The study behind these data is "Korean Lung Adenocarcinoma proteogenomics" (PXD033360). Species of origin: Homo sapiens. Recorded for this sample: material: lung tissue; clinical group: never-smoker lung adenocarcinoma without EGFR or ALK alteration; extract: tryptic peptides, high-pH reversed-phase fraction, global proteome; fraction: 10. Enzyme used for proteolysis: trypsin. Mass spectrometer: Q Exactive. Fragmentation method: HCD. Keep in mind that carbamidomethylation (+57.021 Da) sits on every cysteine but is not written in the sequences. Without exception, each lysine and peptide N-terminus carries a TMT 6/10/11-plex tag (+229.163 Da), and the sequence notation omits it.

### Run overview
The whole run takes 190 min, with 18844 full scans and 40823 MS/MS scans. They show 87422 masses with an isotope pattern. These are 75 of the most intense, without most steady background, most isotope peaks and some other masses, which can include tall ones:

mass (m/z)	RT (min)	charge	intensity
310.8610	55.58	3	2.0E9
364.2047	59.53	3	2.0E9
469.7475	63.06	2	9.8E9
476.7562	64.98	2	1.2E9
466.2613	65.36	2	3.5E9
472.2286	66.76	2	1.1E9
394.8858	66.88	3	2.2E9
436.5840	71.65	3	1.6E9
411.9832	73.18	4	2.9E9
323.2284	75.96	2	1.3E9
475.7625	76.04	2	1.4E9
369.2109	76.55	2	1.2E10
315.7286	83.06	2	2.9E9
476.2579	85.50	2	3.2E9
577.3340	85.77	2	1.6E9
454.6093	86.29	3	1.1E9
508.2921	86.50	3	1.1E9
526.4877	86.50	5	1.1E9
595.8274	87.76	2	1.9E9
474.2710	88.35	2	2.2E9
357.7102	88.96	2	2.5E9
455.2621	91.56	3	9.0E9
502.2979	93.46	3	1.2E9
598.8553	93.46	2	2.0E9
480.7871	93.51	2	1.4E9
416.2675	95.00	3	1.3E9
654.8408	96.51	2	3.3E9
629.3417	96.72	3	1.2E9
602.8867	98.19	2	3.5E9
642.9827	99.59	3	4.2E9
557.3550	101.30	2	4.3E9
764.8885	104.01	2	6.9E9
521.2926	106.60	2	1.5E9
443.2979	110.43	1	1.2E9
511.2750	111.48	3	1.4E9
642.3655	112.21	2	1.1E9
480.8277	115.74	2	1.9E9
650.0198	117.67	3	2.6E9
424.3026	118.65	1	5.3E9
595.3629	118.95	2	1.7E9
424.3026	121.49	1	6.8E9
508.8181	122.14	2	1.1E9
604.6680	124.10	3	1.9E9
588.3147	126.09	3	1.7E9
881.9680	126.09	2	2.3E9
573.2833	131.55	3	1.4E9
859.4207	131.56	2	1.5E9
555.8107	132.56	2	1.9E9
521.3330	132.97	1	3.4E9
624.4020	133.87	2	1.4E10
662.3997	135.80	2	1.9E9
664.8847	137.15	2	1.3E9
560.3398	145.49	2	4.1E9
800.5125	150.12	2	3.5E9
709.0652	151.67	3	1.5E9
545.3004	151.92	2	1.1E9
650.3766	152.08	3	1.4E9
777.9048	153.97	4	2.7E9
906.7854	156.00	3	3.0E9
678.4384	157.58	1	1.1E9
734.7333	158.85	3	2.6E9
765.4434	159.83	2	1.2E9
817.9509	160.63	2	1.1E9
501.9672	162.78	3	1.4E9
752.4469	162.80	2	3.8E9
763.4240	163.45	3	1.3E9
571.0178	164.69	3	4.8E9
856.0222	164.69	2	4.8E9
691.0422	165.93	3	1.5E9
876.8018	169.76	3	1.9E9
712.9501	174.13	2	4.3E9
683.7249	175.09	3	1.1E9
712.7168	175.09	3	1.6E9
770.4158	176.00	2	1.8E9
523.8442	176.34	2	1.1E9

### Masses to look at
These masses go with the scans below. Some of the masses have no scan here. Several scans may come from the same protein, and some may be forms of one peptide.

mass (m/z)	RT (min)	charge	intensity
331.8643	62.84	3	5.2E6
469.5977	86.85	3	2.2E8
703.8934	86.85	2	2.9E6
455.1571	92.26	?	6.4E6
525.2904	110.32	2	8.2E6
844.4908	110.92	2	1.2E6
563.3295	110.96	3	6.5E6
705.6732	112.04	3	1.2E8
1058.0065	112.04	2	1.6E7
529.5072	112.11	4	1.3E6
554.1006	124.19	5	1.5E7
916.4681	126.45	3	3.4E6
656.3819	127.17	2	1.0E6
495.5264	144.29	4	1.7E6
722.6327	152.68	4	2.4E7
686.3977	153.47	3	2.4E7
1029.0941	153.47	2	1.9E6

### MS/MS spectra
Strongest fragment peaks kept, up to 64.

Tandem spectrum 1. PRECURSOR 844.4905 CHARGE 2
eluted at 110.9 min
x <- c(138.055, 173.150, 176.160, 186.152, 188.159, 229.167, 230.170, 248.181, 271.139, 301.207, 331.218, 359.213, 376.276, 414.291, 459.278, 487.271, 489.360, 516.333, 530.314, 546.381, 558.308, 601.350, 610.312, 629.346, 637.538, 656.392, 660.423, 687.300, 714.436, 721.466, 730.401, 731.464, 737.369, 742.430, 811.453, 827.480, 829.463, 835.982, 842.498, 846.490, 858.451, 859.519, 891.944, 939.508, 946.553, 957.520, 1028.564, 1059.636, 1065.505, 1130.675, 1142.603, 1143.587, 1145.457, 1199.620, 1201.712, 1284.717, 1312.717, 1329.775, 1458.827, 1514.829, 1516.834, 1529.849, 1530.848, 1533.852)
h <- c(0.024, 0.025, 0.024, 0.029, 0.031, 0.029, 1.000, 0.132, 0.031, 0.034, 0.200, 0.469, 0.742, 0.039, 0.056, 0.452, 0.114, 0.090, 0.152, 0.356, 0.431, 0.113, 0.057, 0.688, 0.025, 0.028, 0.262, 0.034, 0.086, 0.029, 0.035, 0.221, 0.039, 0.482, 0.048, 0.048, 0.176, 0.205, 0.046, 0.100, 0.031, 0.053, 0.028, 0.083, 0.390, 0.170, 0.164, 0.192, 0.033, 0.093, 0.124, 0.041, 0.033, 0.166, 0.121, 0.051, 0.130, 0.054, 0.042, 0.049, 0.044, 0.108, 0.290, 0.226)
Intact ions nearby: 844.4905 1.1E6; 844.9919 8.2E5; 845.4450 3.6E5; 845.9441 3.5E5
Proposed peptide: EQAALSQANGIK
Est. probability: 99%
Other contenders: n/a
Protein: Tripartite motif-containing protein 16-like protein (TRIM16L, Q309B1) (or a close relative)
Marked peaks:
- intact tag, 230.170
- internal-QAA, 271.139
- a1, 331.218
- b1, 359.213
- y1, 376.276
- a2, 459.278
- b2, 487.271
- y2, 489.360
- y3, 546.381
- b3, 558.308
- a4, 601.350
- b4, 629.346
- y4, 660.423
- y5-NH3, 714.436
- y5, 731.464
- b5, 742.430
- b6-H2O, 811.453
- b6, 829.463
- precursor-NH3^2, 835.982
- y6-NH3, 842.498
- y6, 859.519
- b7-H2O, 939.508
- y7, 946.553
- b7, 957.520
- b8, 1028.564
- y8, 1059.636
- y9, 1130.675
- b9, 1142.603
- b10, 1199.620
- y10, 1201.712
- a11, 1284.717
- b11, 1312.717
- y11, 1329.775

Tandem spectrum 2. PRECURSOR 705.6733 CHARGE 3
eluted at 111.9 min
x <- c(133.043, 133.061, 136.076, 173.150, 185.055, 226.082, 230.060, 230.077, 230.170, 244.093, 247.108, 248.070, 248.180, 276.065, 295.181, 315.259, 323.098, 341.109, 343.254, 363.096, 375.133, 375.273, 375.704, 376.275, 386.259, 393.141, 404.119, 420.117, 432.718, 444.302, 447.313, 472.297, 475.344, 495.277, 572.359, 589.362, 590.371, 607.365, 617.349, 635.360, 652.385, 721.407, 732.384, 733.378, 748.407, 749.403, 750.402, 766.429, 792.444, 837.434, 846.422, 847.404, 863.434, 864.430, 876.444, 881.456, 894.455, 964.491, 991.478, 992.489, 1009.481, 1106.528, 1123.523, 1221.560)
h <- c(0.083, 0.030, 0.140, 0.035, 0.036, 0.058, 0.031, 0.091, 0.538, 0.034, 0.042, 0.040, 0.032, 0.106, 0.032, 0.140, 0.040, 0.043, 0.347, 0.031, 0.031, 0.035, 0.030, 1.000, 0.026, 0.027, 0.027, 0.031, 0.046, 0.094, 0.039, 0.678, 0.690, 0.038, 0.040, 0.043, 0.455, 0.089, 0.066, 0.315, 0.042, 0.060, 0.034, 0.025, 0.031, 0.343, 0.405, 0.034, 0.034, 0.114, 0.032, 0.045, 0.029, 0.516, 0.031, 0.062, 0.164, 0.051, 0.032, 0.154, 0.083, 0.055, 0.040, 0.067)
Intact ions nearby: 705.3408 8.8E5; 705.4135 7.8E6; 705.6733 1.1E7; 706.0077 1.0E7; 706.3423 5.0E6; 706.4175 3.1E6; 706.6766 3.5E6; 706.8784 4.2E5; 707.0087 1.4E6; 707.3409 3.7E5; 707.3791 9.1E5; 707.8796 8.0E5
Proposed peptide: IEYNDQNDGSCDVK
Est. probability: 99%
Other contenders: n/a
Protein: Filamin-B (FLNB, O75369)
Marked peaks:
- immonium C(cam), 133.043
- immonium Y, 136.076
- internal-SC-H2O, 230.060
- internal-ND, 230.077
- intact tag, 230.170
- internal-DQ, 244.093
- internal-SC, 248.070
- internal-CD, 276.065
- a1, 315.259
- b1, 343.254
- internal-SCD, 363.096
- internal-CDV, 375.133
- y4^2, 375.704
- y1, 376.275
- internal-YND, 393.141
- internal-DGSC, 420.117
- a2, 444.302
- b2, 472.297
- y2, 475.344
- y3-H2O, 572.359
- y3, 590.371
- a3, 607.365
- b3-H2O, 617.349
- b3, 635.360
- a4, 721.407
- y4-NH3, 733.378
- b4, 749.403
- y4, 750.402
- y5, 837.434
- b5-H2O, 846.422
- b5-NH3, 847.404
- b5, 864.430
- y6-H2O, 876.444
- y6, 894.455
- a6, 964.491
- y7-H2O, 991.478
- b6, 992.489
- y7, 1009.481
- b7, 1106.528
- y8, 1123.523
- b8, 1221.560

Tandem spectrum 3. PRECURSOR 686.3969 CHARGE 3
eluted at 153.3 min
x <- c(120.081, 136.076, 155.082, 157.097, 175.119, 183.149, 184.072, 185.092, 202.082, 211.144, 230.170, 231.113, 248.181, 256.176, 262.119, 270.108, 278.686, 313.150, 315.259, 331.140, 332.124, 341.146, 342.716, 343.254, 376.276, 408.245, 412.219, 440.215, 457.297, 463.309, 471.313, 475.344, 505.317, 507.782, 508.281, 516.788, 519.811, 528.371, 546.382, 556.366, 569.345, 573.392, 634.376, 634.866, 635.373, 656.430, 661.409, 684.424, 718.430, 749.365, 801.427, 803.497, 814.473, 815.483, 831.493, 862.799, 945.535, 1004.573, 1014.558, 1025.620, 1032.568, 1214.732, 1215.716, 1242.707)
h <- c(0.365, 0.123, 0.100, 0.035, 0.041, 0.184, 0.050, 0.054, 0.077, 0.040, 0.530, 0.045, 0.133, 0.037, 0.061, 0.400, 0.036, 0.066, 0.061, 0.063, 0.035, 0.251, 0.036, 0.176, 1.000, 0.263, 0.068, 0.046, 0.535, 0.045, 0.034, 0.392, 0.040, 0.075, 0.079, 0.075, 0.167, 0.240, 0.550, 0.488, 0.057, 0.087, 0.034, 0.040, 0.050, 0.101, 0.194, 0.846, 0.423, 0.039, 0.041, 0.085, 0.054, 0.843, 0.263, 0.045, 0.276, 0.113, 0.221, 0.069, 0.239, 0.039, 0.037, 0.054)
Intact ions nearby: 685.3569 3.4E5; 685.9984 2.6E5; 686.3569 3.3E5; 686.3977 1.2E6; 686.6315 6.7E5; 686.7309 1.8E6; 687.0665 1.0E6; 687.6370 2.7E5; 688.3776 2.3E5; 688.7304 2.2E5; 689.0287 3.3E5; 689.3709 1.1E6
Proposed peptide: LNVQFNSPLPGDAVK
Est. probability: 99%
Other contenders: n/a
Protein: Filamin-B (FLNB, O75369)
Marked peaks:
- immonium F, 120.081
- internal-PG, 155.082
- internal-SP-CO, 157.097
- internal-PL-CO, 183.149
- internal-NS-H2O, 184.072
- internal-SP, 185.092
- internal-NS, 202.082
- internal-PL, 211.144
- intact tag, 230.170
- internal-FN, 262.119
- internal-PGD, 270.108
- a1, 315.259
- internal-PGDA, 341.146
- b1, 343.254
- y1, 376.276
- y6^2, 408.245
- internal-NSPL, 412.219
- internal-PGDAV, 440.215
- b2, 457.297
- y2, 475.344
- a3, 528.371
- y3, 546.382
- b3, 556.366
- a4, 656.430
- y4, 661.409
- b4, 684.424
- y5, 718.430
- a5, 803.497
- b5-NH3, 814.473
- y6, 815.483
- b5, 831.493
- b6, 945.535
- a7, 1004.573
- b7-H2O, 1014.558
- y8, 1025.620
- b7, 1032.568
- b9, 1242.707

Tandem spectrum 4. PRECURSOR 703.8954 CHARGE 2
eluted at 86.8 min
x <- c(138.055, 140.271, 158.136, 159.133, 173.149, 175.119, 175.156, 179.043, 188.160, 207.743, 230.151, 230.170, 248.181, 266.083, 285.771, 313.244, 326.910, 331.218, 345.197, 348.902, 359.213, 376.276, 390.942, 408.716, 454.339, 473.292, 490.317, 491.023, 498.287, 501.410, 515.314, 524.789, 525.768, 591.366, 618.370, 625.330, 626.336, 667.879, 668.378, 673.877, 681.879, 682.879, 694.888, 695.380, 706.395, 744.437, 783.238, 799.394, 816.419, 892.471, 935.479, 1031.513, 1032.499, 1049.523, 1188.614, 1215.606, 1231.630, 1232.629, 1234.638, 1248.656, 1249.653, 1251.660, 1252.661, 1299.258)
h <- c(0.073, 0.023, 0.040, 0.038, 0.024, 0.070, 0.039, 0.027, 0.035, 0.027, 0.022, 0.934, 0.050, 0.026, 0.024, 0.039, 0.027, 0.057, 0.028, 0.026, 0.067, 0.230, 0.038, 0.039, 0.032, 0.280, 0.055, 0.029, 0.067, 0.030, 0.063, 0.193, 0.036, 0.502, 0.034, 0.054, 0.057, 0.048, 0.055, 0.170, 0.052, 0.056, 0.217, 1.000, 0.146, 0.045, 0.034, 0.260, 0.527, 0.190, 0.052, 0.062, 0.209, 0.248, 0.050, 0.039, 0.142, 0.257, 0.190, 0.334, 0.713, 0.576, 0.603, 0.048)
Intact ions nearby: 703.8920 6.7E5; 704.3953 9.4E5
Proposed peptide: ERWDTNK
Est. probability: 99%
Other contenders: n/a
Protein: Coagulation factor XIII A chain (F13A1, P00488)
Marked peaks:
- intact tag, 230.170
- a1, 331.218
- b1, 359.213
- y1, 376.276
- b4^2, 408.716
- y2-NH3, 473.292
- y2, 490.317
- b2-NH3, 498.287
- b2, 515.314
- y6^2, 524.789
- y3, 591.366
- precursor-H2O^2, 694.888
- precursor-NH3^2, 695.380
- y4, 706.395
- b4-NH3, 799.394
- b4, 816.419
- y5, 892.471
- b6, 1031.513

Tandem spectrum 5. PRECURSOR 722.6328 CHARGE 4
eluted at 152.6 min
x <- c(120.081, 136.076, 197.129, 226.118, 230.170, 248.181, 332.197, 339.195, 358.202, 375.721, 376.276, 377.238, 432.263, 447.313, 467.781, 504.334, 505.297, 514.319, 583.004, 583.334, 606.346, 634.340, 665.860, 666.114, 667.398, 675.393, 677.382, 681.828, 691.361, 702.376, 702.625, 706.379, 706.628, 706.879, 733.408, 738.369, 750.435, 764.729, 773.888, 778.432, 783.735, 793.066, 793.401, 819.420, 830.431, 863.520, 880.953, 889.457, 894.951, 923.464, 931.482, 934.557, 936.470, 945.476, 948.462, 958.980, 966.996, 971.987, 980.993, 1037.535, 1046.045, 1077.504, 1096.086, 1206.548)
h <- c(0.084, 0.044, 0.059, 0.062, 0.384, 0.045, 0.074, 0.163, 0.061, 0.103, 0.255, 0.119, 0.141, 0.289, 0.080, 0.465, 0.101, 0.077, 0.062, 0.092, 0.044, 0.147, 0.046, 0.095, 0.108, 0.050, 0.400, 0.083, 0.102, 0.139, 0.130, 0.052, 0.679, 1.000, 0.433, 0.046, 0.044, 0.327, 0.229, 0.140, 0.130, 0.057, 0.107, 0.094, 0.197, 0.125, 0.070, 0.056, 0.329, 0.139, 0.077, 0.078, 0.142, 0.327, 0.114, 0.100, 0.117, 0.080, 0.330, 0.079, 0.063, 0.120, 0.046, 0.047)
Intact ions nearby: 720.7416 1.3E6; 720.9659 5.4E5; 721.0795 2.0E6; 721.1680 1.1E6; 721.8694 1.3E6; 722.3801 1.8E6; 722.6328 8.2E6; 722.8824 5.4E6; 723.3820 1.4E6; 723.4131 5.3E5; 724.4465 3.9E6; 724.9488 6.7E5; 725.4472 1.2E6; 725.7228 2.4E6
Proposed peptide: FQEGQEEERLALETALM(+15.99)YGAK
Est. probability: 90%
Other contenders: n/a
Protein: Coagulation factor XIII A chain (F13A1, P00488)
Marked peaks:
- immonium F, 120.081
- immonium Y, 136.076
- intact tag, 230.170
- y1, 376.276
- b1, 377.238
- y2, 447.313
- y3, 504.334
- b2, 505.297
- a3, 606.346
- b3, 634.340
- y4, 667.398
- b9^2, 681.828
- b4, 691.361
- precursor-CH4SO^4, 706.628
- precursor-CH4SO^4 13C, 706.879
- b10^2, 738.369
- y5-CH4SO, 750.435
- b11^2, 773.888
- b5, 819.420
- b12^2, 830.431
- y6-CH4SO, 863.520
- b13^2, 894.951
- y7-CH4SO, 934.557
- b14-H2O^2, 936.470
- b14^2, 945.476
- b6, 948.462
- b15-H2O^2, 971.987
- b15^2, 980.993
- b16^2, 1037.535
- b7, 1077.504
- b8, 1206.548

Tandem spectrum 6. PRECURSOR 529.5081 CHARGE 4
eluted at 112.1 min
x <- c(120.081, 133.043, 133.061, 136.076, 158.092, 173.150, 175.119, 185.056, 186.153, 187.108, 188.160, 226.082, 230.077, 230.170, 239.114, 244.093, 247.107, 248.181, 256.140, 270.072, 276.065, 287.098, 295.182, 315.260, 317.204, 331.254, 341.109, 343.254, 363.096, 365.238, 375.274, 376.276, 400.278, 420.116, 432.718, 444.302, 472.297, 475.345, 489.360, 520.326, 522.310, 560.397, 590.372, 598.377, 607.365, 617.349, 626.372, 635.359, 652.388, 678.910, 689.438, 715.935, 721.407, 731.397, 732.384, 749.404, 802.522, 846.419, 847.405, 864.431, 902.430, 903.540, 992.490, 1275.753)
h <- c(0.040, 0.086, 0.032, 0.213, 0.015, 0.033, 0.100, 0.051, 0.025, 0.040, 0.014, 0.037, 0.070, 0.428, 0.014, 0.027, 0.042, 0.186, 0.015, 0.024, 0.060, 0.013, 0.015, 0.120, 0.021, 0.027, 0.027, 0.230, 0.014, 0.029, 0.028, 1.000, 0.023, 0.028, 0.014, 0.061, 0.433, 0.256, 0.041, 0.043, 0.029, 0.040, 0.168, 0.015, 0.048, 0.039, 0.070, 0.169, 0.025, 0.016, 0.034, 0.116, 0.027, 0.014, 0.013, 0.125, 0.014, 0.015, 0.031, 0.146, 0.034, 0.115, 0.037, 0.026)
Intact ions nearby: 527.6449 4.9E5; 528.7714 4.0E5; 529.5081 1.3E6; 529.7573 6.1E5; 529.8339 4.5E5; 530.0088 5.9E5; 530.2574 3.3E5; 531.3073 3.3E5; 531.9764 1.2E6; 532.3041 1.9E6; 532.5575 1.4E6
Same neutral mass as scan 2, at another charge and at about the same time. The peaks in common include that scan's b2, b3, b4, b5, b6, y1, y2 and y3.
Proposed peptide: IEYNDQNDGSCDVK
Est. probability: 99%
Other contenders: n/a
Protein: Filamin-B (FLNB, O75369)
Marked peaks:
- immonium C(cam), 133.043
- immonium Y, 136.076
- internal-ND, 230.077
- intact tag, 230.170
- internal-DQ, 244.093
- internal-CD, 276.065
- internal-NDG, 287.098
- a1, 315.260
- b1, 343.254
- internal-SCD, 363.096
- y1, 376.276
- internal-DGSC, 420.116
- a2, 444.302
- b2, 472.297
- y2, 475.345
- y3, 590.372
- a3, 607.365
- b3-H2O, 617.349
- b3, 635.359
- a4, 721.407
- b4-H2O, 731.397
- b4-NH3, 732.384
- b4, 749.404
- b5-H2O, 846.419
- b5-NH3, 847.405
- b5, 864.431
- b6, 992.490

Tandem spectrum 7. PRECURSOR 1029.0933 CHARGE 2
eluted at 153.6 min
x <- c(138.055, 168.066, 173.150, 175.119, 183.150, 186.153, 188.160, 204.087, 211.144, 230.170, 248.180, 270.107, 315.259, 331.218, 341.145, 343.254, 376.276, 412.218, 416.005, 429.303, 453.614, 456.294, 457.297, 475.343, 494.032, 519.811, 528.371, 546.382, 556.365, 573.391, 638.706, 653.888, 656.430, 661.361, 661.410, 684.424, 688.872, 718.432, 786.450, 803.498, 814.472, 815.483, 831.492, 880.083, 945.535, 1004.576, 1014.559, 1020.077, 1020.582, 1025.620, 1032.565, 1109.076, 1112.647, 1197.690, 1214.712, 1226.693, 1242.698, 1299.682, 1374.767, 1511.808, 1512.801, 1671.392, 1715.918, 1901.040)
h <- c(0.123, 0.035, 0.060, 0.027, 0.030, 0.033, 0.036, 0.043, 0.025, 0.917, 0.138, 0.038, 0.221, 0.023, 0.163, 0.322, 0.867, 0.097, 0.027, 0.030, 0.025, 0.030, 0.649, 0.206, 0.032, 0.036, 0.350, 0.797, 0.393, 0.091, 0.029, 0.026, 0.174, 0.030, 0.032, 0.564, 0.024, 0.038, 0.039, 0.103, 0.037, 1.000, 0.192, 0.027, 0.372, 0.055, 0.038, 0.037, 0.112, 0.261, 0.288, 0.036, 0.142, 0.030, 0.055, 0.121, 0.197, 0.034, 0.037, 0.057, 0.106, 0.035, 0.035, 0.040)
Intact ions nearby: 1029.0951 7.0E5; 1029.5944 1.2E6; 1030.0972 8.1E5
Same neutral mass as scan 3, at another charge and at about the same time. Shared peaks include scan 3's b9, y1, y2, y3, y4, y5, y6 and y8.
Proposed peptide: LNVQFNSPLPGDAVK
Est. probability: 99%
Other contenders: n/a
Protein: Filamin-B (FLNB, O75369)
Marked peaks:
- internal-PL-CO, 183.150
- internal-PL, 211.144
- intact tag, 230.170
- internal-PGD, 270.107
- a1, 315.259
- internal-PGDA, 341.145
- b1, 343.254
- y1, 376.276
- internal-NSPL, 412.218
- a2, 429.303
- b2, 457.297
- y2, 475.343
- a3, 528.371
- y3, 546.382
- b3, 556.365
- a4, 656.430
- y4, 661.410
- b4, 684.424
- y5, 718.432
- a5, 803.498
- b5-NH3, 814.472
- y6, 815.483
- b5, 831.492
- b6, 945.535
- a7, 1004.576
- b7-H2O, 1014.559
- precursor-NH3^2, 1020.582
- y8, 1025.620
- b7, 1032.565
- y9, 1112.647
- a9, 1214.712
- y10, 1226.693
- b9, 1242.698
- b12, 1511.808

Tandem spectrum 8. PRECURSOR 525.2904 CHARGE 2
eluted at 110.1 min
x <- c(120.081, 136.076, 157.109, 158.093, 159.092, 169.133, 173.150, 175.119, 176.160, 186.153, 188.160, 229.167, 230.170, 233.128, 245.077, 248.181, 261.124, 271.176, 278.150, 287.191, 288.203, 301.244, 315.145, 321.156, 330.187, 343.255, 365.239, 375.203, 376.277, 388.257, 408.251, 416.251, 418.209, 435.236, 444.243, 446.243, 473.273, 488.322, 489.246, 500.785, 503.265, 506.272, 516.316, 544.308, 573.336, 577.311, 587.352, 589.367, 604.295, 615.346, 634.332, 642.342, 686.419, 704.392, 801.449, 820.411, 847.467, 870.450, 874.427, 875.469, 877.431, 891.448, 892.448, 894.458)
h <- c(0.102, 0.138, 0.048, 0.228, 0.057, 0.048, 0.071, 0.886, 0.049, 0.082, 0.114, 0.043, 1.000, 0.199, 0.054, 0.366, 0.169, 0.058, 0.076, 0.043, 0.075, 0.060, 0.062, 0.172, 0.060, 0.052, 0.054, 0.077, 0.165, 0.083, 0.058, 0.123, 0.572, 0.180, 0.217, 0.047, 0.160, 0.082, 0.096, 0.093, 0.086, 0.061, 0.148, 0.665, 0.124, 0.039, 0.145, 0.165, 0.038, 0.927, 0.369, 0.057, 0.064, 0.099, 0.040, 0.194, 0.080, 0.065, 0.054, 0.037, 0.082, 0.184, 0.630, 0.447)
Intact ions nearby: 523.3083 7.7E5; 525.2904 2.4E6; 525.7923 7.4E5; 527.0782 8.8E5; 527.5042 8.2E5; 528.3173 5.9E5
Proposed peptide: WGAAPYR
Est. probability: 95%
Other contenders: n/a
Protein: N-acetylmuramoyl-L-alanine amidase (PGLYRP2, Q96PD5)
Marked peaks:
- immonium Y, 136.076
- y1-H2O, 157.109
- y1-NH3, 158.093
- immonium W, 159.092
- y1, 175.119
- intact tag, 230.170
- internal-PY-CO, 233.128
- internal-PY, 261.124
- y2-NH3, 321.156
- a1, 388.257
- b1, 416.251
- y3-NH3, 418.209
- y3, 435.236
- b2, 473.273
- y4-NH3, 489.246
- y4, 506.272
- a3, 516.316
- b3, 544.308
- y5, 577.311
- a4, 587.352
- b4, 615.346
- y6, 634.332
- a6, 847.467
- b6, 875.469

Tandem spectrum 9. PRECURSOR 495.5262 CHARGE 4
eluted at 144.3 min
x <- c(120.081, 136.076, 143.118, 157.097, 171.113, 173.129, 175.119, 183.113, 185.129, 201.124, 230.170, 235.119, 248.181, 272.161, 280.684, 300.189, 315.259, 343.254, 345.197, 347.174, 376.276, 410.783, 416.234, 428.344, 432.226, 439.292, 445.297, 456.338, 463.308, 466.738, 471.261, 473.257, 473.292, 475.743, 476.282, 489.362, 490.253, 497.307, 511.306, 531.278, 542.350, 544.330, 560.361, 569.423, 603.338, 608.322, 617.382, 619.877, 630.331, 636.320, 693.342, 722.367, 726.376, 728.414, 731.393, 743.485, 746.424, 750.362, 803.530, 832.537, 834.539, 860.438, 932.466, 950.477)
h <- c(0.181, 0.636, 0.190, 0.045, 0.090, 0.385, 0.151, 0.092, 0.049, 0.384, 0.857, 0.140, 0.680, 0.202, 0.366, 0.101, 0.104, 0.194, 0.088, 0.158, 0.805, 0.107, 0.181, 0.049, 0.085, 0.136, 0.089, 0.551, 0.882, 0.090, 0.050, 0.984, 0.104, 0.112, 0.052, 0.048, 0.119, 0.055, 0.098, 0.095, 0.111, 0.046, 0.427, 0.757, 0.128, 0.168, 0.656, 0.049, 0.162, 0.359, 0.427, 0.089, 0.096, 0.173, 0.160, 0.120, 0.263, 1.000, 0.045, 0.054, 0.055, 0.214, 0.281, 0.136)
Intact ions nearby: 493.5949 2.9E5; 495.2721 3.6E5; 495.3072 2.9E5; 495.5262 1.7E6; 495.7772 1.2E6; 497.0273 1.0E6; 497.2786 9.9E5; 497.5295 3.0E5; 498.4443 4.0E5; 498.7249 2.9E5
Proposed peptide: DAGYGGISLAVEGPSK
Est. probability: 99%
Other contenders: n/a
Protein: Filamin-B (FLNB, O75369)
Marked peaks:
- immonium Y, 136.076
- internal-GI-CO, 143.118
- internal-GI, 171.113
- internal-IS-CO, 173.129
- internal-IS-H2O, 183.113
- internal-LA, 185.129
- internal-IS, 201.124
- intact tag, 230.170
- internal-SLA, 272.161
- y3^2, 280.684
- y4-H2O^2, 300.189
- b1, 345.197
- y1, 376.276
- b2, 416.234
- y2-H2O, 445.297
- y2, 463.308
- b3, 473.257
- y3-H2O, 542.350
- y3, 560.361
- a4, 608.322
- y4, 617.382
- b4, 636.320
- b5, 693.342
- a6, 722.367
- y5-H2O, 728.414
- y5, 746.424
- b6, 750.362
- b8-H2O, 932.466
- b8, 950.477

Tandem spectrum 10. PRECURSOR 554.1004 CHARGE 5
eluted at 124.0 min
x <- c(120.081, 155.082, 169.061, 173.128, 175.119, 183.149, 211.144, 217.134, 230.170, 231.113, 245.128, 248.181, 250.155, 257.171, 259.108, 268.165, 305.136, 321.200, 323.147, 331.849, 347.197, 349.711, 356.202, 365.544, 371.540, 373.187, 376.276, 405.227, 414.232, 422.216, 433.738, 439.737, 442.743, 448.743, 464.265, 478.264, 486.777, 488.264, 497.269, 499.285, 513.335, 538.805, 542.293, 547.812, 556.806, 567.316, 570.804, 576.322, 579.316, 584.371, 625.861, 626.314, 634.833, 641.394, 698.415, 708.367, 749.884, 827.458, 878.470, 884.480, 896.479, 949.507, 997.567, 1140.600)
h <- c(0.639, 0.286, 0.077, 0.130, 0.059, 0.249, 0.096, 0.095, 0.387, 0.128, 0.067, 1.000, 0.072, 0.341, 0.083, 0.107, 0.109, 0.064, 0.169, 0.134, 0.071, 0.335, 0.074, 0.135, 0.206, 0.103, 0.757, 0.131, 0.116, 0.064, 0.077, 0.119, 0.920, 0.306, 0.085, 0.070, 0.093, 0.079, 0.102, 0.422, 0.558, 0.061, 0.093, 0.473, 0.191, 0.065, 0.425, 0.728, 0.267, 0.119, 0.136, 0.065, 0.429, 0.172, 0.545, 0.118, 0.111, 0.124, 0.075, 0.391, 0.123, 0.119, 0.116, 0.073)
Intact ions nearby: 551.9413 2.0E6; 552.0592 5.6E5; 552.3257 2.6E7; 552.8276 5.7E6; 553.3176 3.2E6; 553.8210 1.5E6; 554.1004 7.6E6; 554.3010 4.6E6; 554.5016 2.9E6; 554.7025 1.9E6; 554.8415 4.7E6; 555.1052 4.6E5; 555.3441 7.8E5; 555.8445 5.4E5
Proposed peptide: GQHVTGSPFQFTVGPLGEGGAHK
Est. probability: 99%
Other contenders: n/a
Protein: Filamin-B (FLNB, O75369)
Marked peaks:
- immonium F, 120.081
- internal-GP, 155.082
- internal-PL-CO, 183.149
- internal-PL, 211.144
- internal-PF-CO, 217.134
- intact tag, 230.170
- internal-PF, 245.128
- y2^2, 257.171
- internal-GPL, 268.165
- y4^2, 321.200
- internal-GGAH, 323.147
- y5^2, 349.711
- y9^3, 365.544
- internal-PFQ, 373.187
- y1, 376.276
- b6^2, 405.227
- y6^2, 414.232
- y7-H2O^2, 433.738
- b7-H2O^2, 439.737
- y7^2, 442.743
- b7^2, 448.743
- b8-H2O^2, 488.264
- b8^2, 497.269
- y8^2, 499.285
- y2, 513.335
- y9-H2O^2, 538.805
- y9^2, 547.812
- y10-H2O^2, 567.316
- b9^2, 570.804
- y10^2, 576.322
- y3, 584.371
- y11^2, 625.861
- b10-NH3^2, 626.314
- b10^2, 634.833
- y4, 641.394
- y5, 698.415
- b11^2, 708.367
- b12-H2O^2, 749.884
- y6, 827.458
- b7-H2O, 878.470
- y7, 884.480
- b7, 896.479
- y8, 997.567
- b9, 1140.600

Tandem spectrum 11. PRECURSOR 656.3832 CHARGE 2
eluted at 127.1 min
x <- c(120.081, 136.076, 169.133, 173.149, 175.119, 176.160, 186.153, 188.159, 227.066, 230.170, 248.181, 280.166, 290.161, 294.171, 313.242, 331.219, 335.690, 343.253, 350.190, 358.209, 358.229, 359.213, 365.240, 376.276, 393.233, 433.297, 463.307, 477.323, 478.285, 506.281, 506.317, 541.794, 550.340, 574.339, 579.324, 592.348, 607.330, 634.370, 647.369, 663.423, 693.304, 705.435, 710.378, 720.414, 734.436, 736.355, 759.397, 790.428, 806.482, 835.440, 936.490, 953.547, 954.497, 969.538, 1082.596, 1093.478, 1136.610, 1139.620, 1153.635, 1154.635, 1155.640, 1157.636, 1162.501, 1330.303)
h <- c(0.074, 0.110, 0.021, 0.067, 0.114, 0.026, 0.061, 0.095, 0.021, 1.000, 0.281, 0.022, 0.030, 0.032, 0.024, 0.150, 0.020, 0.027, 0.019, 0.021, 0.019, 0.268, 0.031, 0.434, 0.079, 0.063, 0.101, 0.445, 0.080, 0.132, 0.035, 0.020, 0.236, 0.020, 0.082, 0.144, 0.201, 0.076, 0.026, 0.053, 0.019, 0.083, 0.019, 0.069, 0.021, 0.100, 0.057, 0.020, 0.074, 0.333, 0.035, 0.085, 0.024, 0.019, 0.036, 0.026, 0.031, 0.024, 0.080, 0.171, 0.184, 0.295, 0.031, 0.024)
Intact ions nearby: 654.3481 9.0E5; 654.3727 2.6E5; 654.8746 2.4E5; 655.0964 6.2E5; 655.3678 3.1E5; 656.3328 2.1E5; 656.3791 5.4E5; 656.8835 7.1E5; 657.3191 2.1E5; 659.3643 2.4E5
Proposed peptide: EFTIDTK
Est. probability: 99%
Other contenders: n/a
Protein: Filamin-B (FLNB, O75369)
Marked peaks:
- immonium F, 120.081
- intact tag, 230.170
- a1, 331.219
- b1, 359.213
- y1, 376.276
- y2, 477.323
- a2, 478.285
- b2, 506.281
- y3-H2O, 574.339
- y3, 592.348
- b3, 607.330
- y4, 705.435
- b4, 720.414
- y5, 806.482
- b5, 835.440
- b6, 936.490
- y6, 953.547

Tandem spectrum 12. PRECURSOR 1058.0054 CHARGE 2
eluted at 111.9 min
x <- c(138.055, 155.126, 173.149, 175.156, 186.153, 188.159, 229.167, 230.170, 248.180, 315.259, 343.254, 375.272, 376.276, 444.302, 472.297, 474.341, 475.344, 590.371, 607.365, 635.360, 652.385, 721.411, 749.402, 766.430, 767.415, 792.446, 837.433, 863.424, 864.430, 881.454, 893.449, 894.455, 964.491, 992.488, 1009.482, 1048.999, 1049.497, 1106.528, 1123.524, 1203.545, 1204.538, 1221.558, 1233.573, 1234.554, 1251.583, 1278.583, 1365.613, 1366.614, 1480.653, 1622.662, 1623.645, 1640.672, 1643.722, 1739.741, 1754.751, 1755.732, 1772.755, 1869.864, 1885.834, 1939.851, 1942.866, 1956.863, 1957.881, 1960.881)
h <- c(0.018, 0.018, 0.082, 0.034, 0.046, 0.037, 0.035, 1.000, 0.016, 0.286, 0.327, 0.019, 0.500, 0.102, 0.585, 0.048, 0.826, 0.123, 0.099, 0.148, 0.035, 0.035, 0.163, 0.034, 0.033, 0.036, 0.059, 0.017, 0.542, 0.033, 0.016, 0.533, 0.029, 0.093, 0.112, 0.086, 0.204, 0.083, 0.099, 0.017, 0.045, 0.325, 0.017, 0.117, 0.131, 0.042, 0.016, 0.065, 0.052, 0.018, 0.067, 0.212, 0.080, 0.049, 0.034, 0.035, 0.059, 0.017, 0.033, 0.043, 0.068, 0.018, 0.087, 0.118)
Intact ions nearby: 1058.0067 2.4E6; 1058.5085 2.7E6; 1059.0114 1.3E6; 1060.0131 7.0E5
The same neutral mass as scan 2, at another charge and at about the same time. Shared peaks include that scan's b8, y1, y2, y3, y5, y6, y7 and y8.
Proposed peptide: IEYNDQNDGSCDVK
Est. probability: 99%
Other contenders: n/a
Protein: Filamin-B (FLNB, O75369)
Marked peaks:
- intact tag, 230.170
- a1, 315.259
- b1, 343.254
- y1, 376.276
- a2, 444.302
- b2, 472.297
- y2, 475.344
- y3, 590.371
- a3, 607.365
- b3, 635.360
- a4, 721.411
- b4, 749.402
- y5, 837.433
- b5, 864.430
- y6, 894.455
- a6, 964.491
- b6, 992.488
- y7, 1009.482
- precursor-H2O^2, 1048.999
- precursor-NH3^2, 1049.497
- b7, 1106.528
- y8, 1123.524
- b8-H2O, 1203.545
- b8-NH3, 1204.538
- b8, 1221.558
- y9-H2O, 1233.573
- y9-NH3, 1234.554
- y9, 1251.583
- b9, 1278.583
- b10, 1365.613
- y10, 1366.614
- y11, 1480.653
- b12-H2O, 1622.662
- b12-NH3, 1623.645
- b12, 1640.672
- y12, 1643.722
- b13, 1739.741
- y13-H2O, 1754.751
- y13-NH3, 1755.732
- y13, 1772.755

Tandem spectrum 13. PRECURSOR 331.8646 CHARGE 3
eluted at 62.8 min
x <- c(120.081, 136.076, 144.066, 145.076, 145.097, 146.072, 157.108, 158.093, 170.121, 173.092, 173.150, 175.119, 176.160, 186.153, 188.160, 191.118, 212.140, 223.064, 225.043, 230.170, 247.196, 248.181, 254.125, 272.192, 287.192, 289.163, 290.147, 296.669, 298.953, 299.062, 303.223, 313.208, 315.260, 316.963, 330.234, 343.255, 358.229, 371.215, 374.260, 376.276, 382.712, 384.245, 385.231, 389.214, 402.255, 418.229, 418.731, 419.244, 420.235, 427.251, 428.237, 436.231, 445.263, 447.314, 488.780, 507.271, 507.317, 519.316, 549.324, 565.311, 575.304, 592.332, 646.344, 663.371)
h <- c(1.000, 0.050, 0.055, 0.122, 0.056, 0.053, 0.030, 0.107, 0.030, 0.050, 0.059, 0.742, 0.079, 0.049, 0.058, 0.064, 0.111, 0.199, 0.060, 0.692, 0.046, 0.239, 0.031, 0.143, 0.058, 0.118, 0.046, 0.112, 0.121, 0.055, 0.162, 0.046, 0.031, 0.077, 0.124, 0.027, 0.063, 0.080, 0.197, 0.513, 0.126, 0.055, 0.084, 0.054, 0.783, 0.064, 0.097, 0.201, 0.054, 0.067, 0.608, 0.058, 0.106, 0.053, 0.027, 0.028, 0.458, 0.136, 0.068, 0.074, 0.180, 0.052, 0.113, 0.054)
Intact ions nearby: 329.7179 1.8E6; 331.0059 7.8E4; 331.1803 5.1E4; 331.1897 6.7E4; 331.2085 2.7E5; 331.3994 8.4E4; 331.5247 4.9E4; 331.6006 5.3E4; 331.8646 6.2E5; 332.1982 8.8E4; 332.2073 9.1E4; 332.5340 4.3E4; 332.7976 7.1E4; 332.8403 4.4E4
Proposed peptide: TAFGGRR
Est. probability: 95%
Other contenders: n/a
Protein: Coagulation factor XIII A chain (F13A1, P00488)
Marked peaks:
- immonium F, 120.081
- y1-H2O, 157.108
- y1-NH3, 158.093
- y1, 175.119
- intact tag, 230.170
- y5^2, 296.669
- a1, 303.223
- y2-H2O, 313.208
- y3-NH3, 371.215
- a2, 374.260
- b2-H2O, 384.245
- b2, 402.255
- y4-H2O, 427.251
- y4-NH3, 428.237
- y4, 445.263
- b3, 549.324
- y5-NH3, 575.304
- y5, 592.332
- y6-NH3, 646.344
- b5, 663.371

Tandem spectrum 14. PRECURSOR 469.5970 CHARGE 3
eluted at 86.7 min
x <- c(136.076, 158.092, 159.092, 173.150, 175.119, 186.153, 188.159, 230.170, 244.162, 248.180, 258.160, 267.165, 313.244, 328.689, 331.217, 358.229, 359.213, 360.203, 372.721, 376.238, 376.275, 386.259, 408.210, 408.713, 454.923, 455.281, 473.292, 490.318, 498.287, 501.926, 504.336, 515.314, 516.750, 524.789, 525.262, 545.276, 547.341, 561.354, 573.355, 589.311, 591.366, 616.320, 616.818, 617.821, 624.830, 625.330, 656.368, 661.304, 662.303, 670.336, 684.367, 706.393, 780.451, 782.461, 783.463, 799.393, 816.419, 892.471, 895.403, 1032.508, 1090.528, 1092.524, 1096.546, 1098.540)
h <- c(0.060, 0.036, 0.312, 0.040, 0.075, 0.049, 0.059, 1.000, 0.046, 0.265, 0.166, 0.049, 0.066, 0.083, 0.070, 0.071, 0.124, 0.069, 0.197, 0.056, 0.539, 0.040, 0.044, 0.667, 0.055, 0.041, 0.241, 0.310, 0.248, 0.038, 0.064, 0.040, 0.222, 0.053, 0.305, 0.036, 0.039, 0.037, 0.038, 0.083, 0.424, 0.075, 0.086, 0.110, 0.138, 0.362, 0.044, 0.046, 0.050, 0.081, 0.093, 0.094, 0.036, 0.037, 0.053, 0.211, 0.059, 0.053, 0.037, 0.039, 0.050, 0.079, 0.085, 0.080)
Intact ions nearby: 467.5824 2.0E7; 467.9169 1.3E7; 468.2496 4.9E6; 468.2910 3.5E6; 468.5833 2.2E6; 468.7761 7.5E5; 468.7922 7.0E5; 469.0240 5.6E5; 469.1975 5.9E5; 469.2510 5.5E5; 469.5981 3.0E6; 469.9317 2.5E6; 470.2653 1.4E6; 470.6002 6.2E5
The same neutral mass as scan 4, at another charge and at about the same time. Shared peaks include scan 4's b4, b4^2, y1, y2, y3, y4, y5 and y6^2.
Proposed peptide: ERWDTNK
Est. probability: 99%
Other contenders: n/a
Protein: Coagulation factor XIII A chain (F13A1, P00488)
Marked peaks:
- immonium W, 159.092
- intact tag, 230.170
- b2^2, 258.160
- a1, 331.217
- b1, 359.213
- y1, 376.275
- b4^2, 408.713
- y2-NH3, 473.292
- y2, 490.318
- b2-NH3, 498.287
- b2, 515.314
- y6^2, 524.789
- y3-H2O, 573.355
- y3, 591.366
- b3-NH3, 684.367
- y4, 706.393
- b4-NH3, 799.393
- b4, 816.419
- y5, 892.471

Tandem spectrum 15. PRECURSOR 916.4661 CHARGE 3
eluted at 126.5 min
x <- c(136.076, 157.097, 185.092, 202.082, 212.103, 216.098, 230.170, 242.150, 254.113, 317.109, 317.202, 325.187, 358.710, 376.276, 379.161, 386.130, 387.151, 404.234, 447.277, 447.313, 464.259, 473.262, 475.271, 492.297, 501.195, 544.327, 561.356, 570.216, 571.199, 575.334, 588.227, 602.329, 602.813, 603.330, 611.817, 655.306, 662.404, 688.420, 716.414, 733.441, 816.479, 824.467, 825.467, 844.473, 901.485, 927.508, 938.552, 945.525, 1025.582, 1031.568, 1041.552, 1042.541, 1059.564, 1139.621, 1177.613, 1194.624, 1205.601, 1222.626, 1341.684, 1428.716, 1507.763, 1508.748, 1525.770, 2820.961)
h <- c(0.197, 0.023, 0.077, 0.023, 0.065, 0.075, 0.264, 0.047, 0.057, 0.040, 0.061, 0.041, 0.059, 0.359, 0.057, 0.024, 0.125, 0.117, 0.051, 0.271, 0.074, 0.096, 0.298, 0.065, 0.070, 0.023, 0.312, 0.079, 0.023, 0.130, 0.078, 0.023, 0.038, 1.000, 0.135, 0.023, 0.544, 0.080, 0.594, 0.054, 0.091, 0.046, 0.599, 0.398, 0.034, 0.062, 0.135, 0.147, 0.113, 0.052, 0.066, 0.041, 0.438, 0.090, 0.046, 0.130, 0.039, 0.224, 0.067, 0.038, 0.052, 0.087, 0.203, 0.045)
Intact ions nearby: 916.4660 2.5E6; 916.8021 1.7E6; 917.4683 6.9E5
Proposed peptide: SSAQLQTNYPSSDNSLYTNAK
Est. probability: 99%
Other contenders: n/a
Protein: Protein max (MAX, P61244)
Marked peaks:
- immonium Y, 136.076
- internal-PS-CO, 157.097
- internal-PS, 185.092
- internal-NS, 202.082
- internal-TN, 216.098
- intact tag, 230.170
- internal-QL, 242.150
- internal-SDN, 317.109
- b1, 317.202
- y1, 376.276
- internal-TNY, 379.161
- internal-PSSD, 387.151
- b2, 404.234
- a3, 447.277
- y2, 447.313
- b3, 475.271
- internal-PSSDN, 501.195
- y3-NH3, 544.327
- y3, 561.356
- a4, 575.334
- internal-PSSDNS, 588.227
- b4, 603.330
- y4, 662.404
- a5, 688.420
- b5, 716.414
- a6, 816.479
- y5, 825.467
- b6, 844.473
- b7-H2O, 927.508
- y6, 938.552
- b7, 945.525
- y7, 1025.582
- a8, 1031.568
- b8-H2O, 1041.552
- b8-NH3, 1042.541
- b8, 1059.564
- y8, 1139.621
- a9, 1194.624
- b9-NH3, 1205.601
- b9, 1222.626
- y10, 1341.684
- y11, 1428.716
- y12-H2O, 1507.763
- y12-NH3, 1508.748
- y12, 1525.770

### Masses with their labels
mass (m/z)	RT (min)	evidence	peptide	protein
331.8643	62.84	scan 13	TAFGGRR	F13A1
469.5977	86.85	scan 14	ERWDTNK	F13A1
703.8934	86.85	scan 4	ERWDTNK	F13A1
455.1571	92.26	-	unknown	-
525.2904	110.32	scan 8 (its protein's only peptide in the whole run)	WGAAPYR	PGLYRP2 (rests on one peptide)
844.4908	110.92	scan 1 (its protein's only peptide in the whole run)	EQAALSQANGIK	TRIM16L (or a close relative) (rests on one peptide)
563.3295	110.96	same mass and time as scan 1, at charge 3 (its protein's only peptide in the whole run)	EQAALSQANGIK	TRIM16L (or a close relative) (rests on one peptide)
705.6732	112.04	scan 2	IEYNDQNDGSCDVK	FLNB
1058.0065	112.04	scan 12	IEYNDQNDGSCDVK	FLNB
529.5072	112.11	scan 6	IEYNDQNDGSCDVK	FLNB
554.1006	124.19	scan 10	GQHVTGSPFQFTVGPLGEGGAHK	FLNB
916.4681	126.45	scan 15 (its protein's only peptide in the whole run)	SSAQLQTNYPSSDNSLYTNAK	MAX (rests on one peptide)
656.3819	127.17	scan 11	EFTIDTK	FLNB
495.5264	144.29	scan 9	DAGYGGISLAVEGPSK	FLNB
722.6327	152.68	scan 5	FQEGQEEERLALETALM(+15.99)YGAK	F13A1
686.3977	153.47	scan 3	LNVQFNSPLPGDAVK	FLNB
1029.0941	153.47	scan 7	LNVQFNSPLPGDAVK	FLNB

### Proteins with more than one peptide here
- Scans 2, 3, 6, 7, 9, 10, 11 and 12: 5 peptides of Filamin-B (FLNB, O75369). These scans cover residues 594-607, 880-894, 1060-1066, 2029-2044 and 2173-2195 of its 2602 residues.
- Scans 4, 5, 13 and 14: 3 peptides of Coagulation factor XIII A chain (F13A1, P00488). These scans cover residues 7-13, 56-62 and 484-504 of its 732 residues.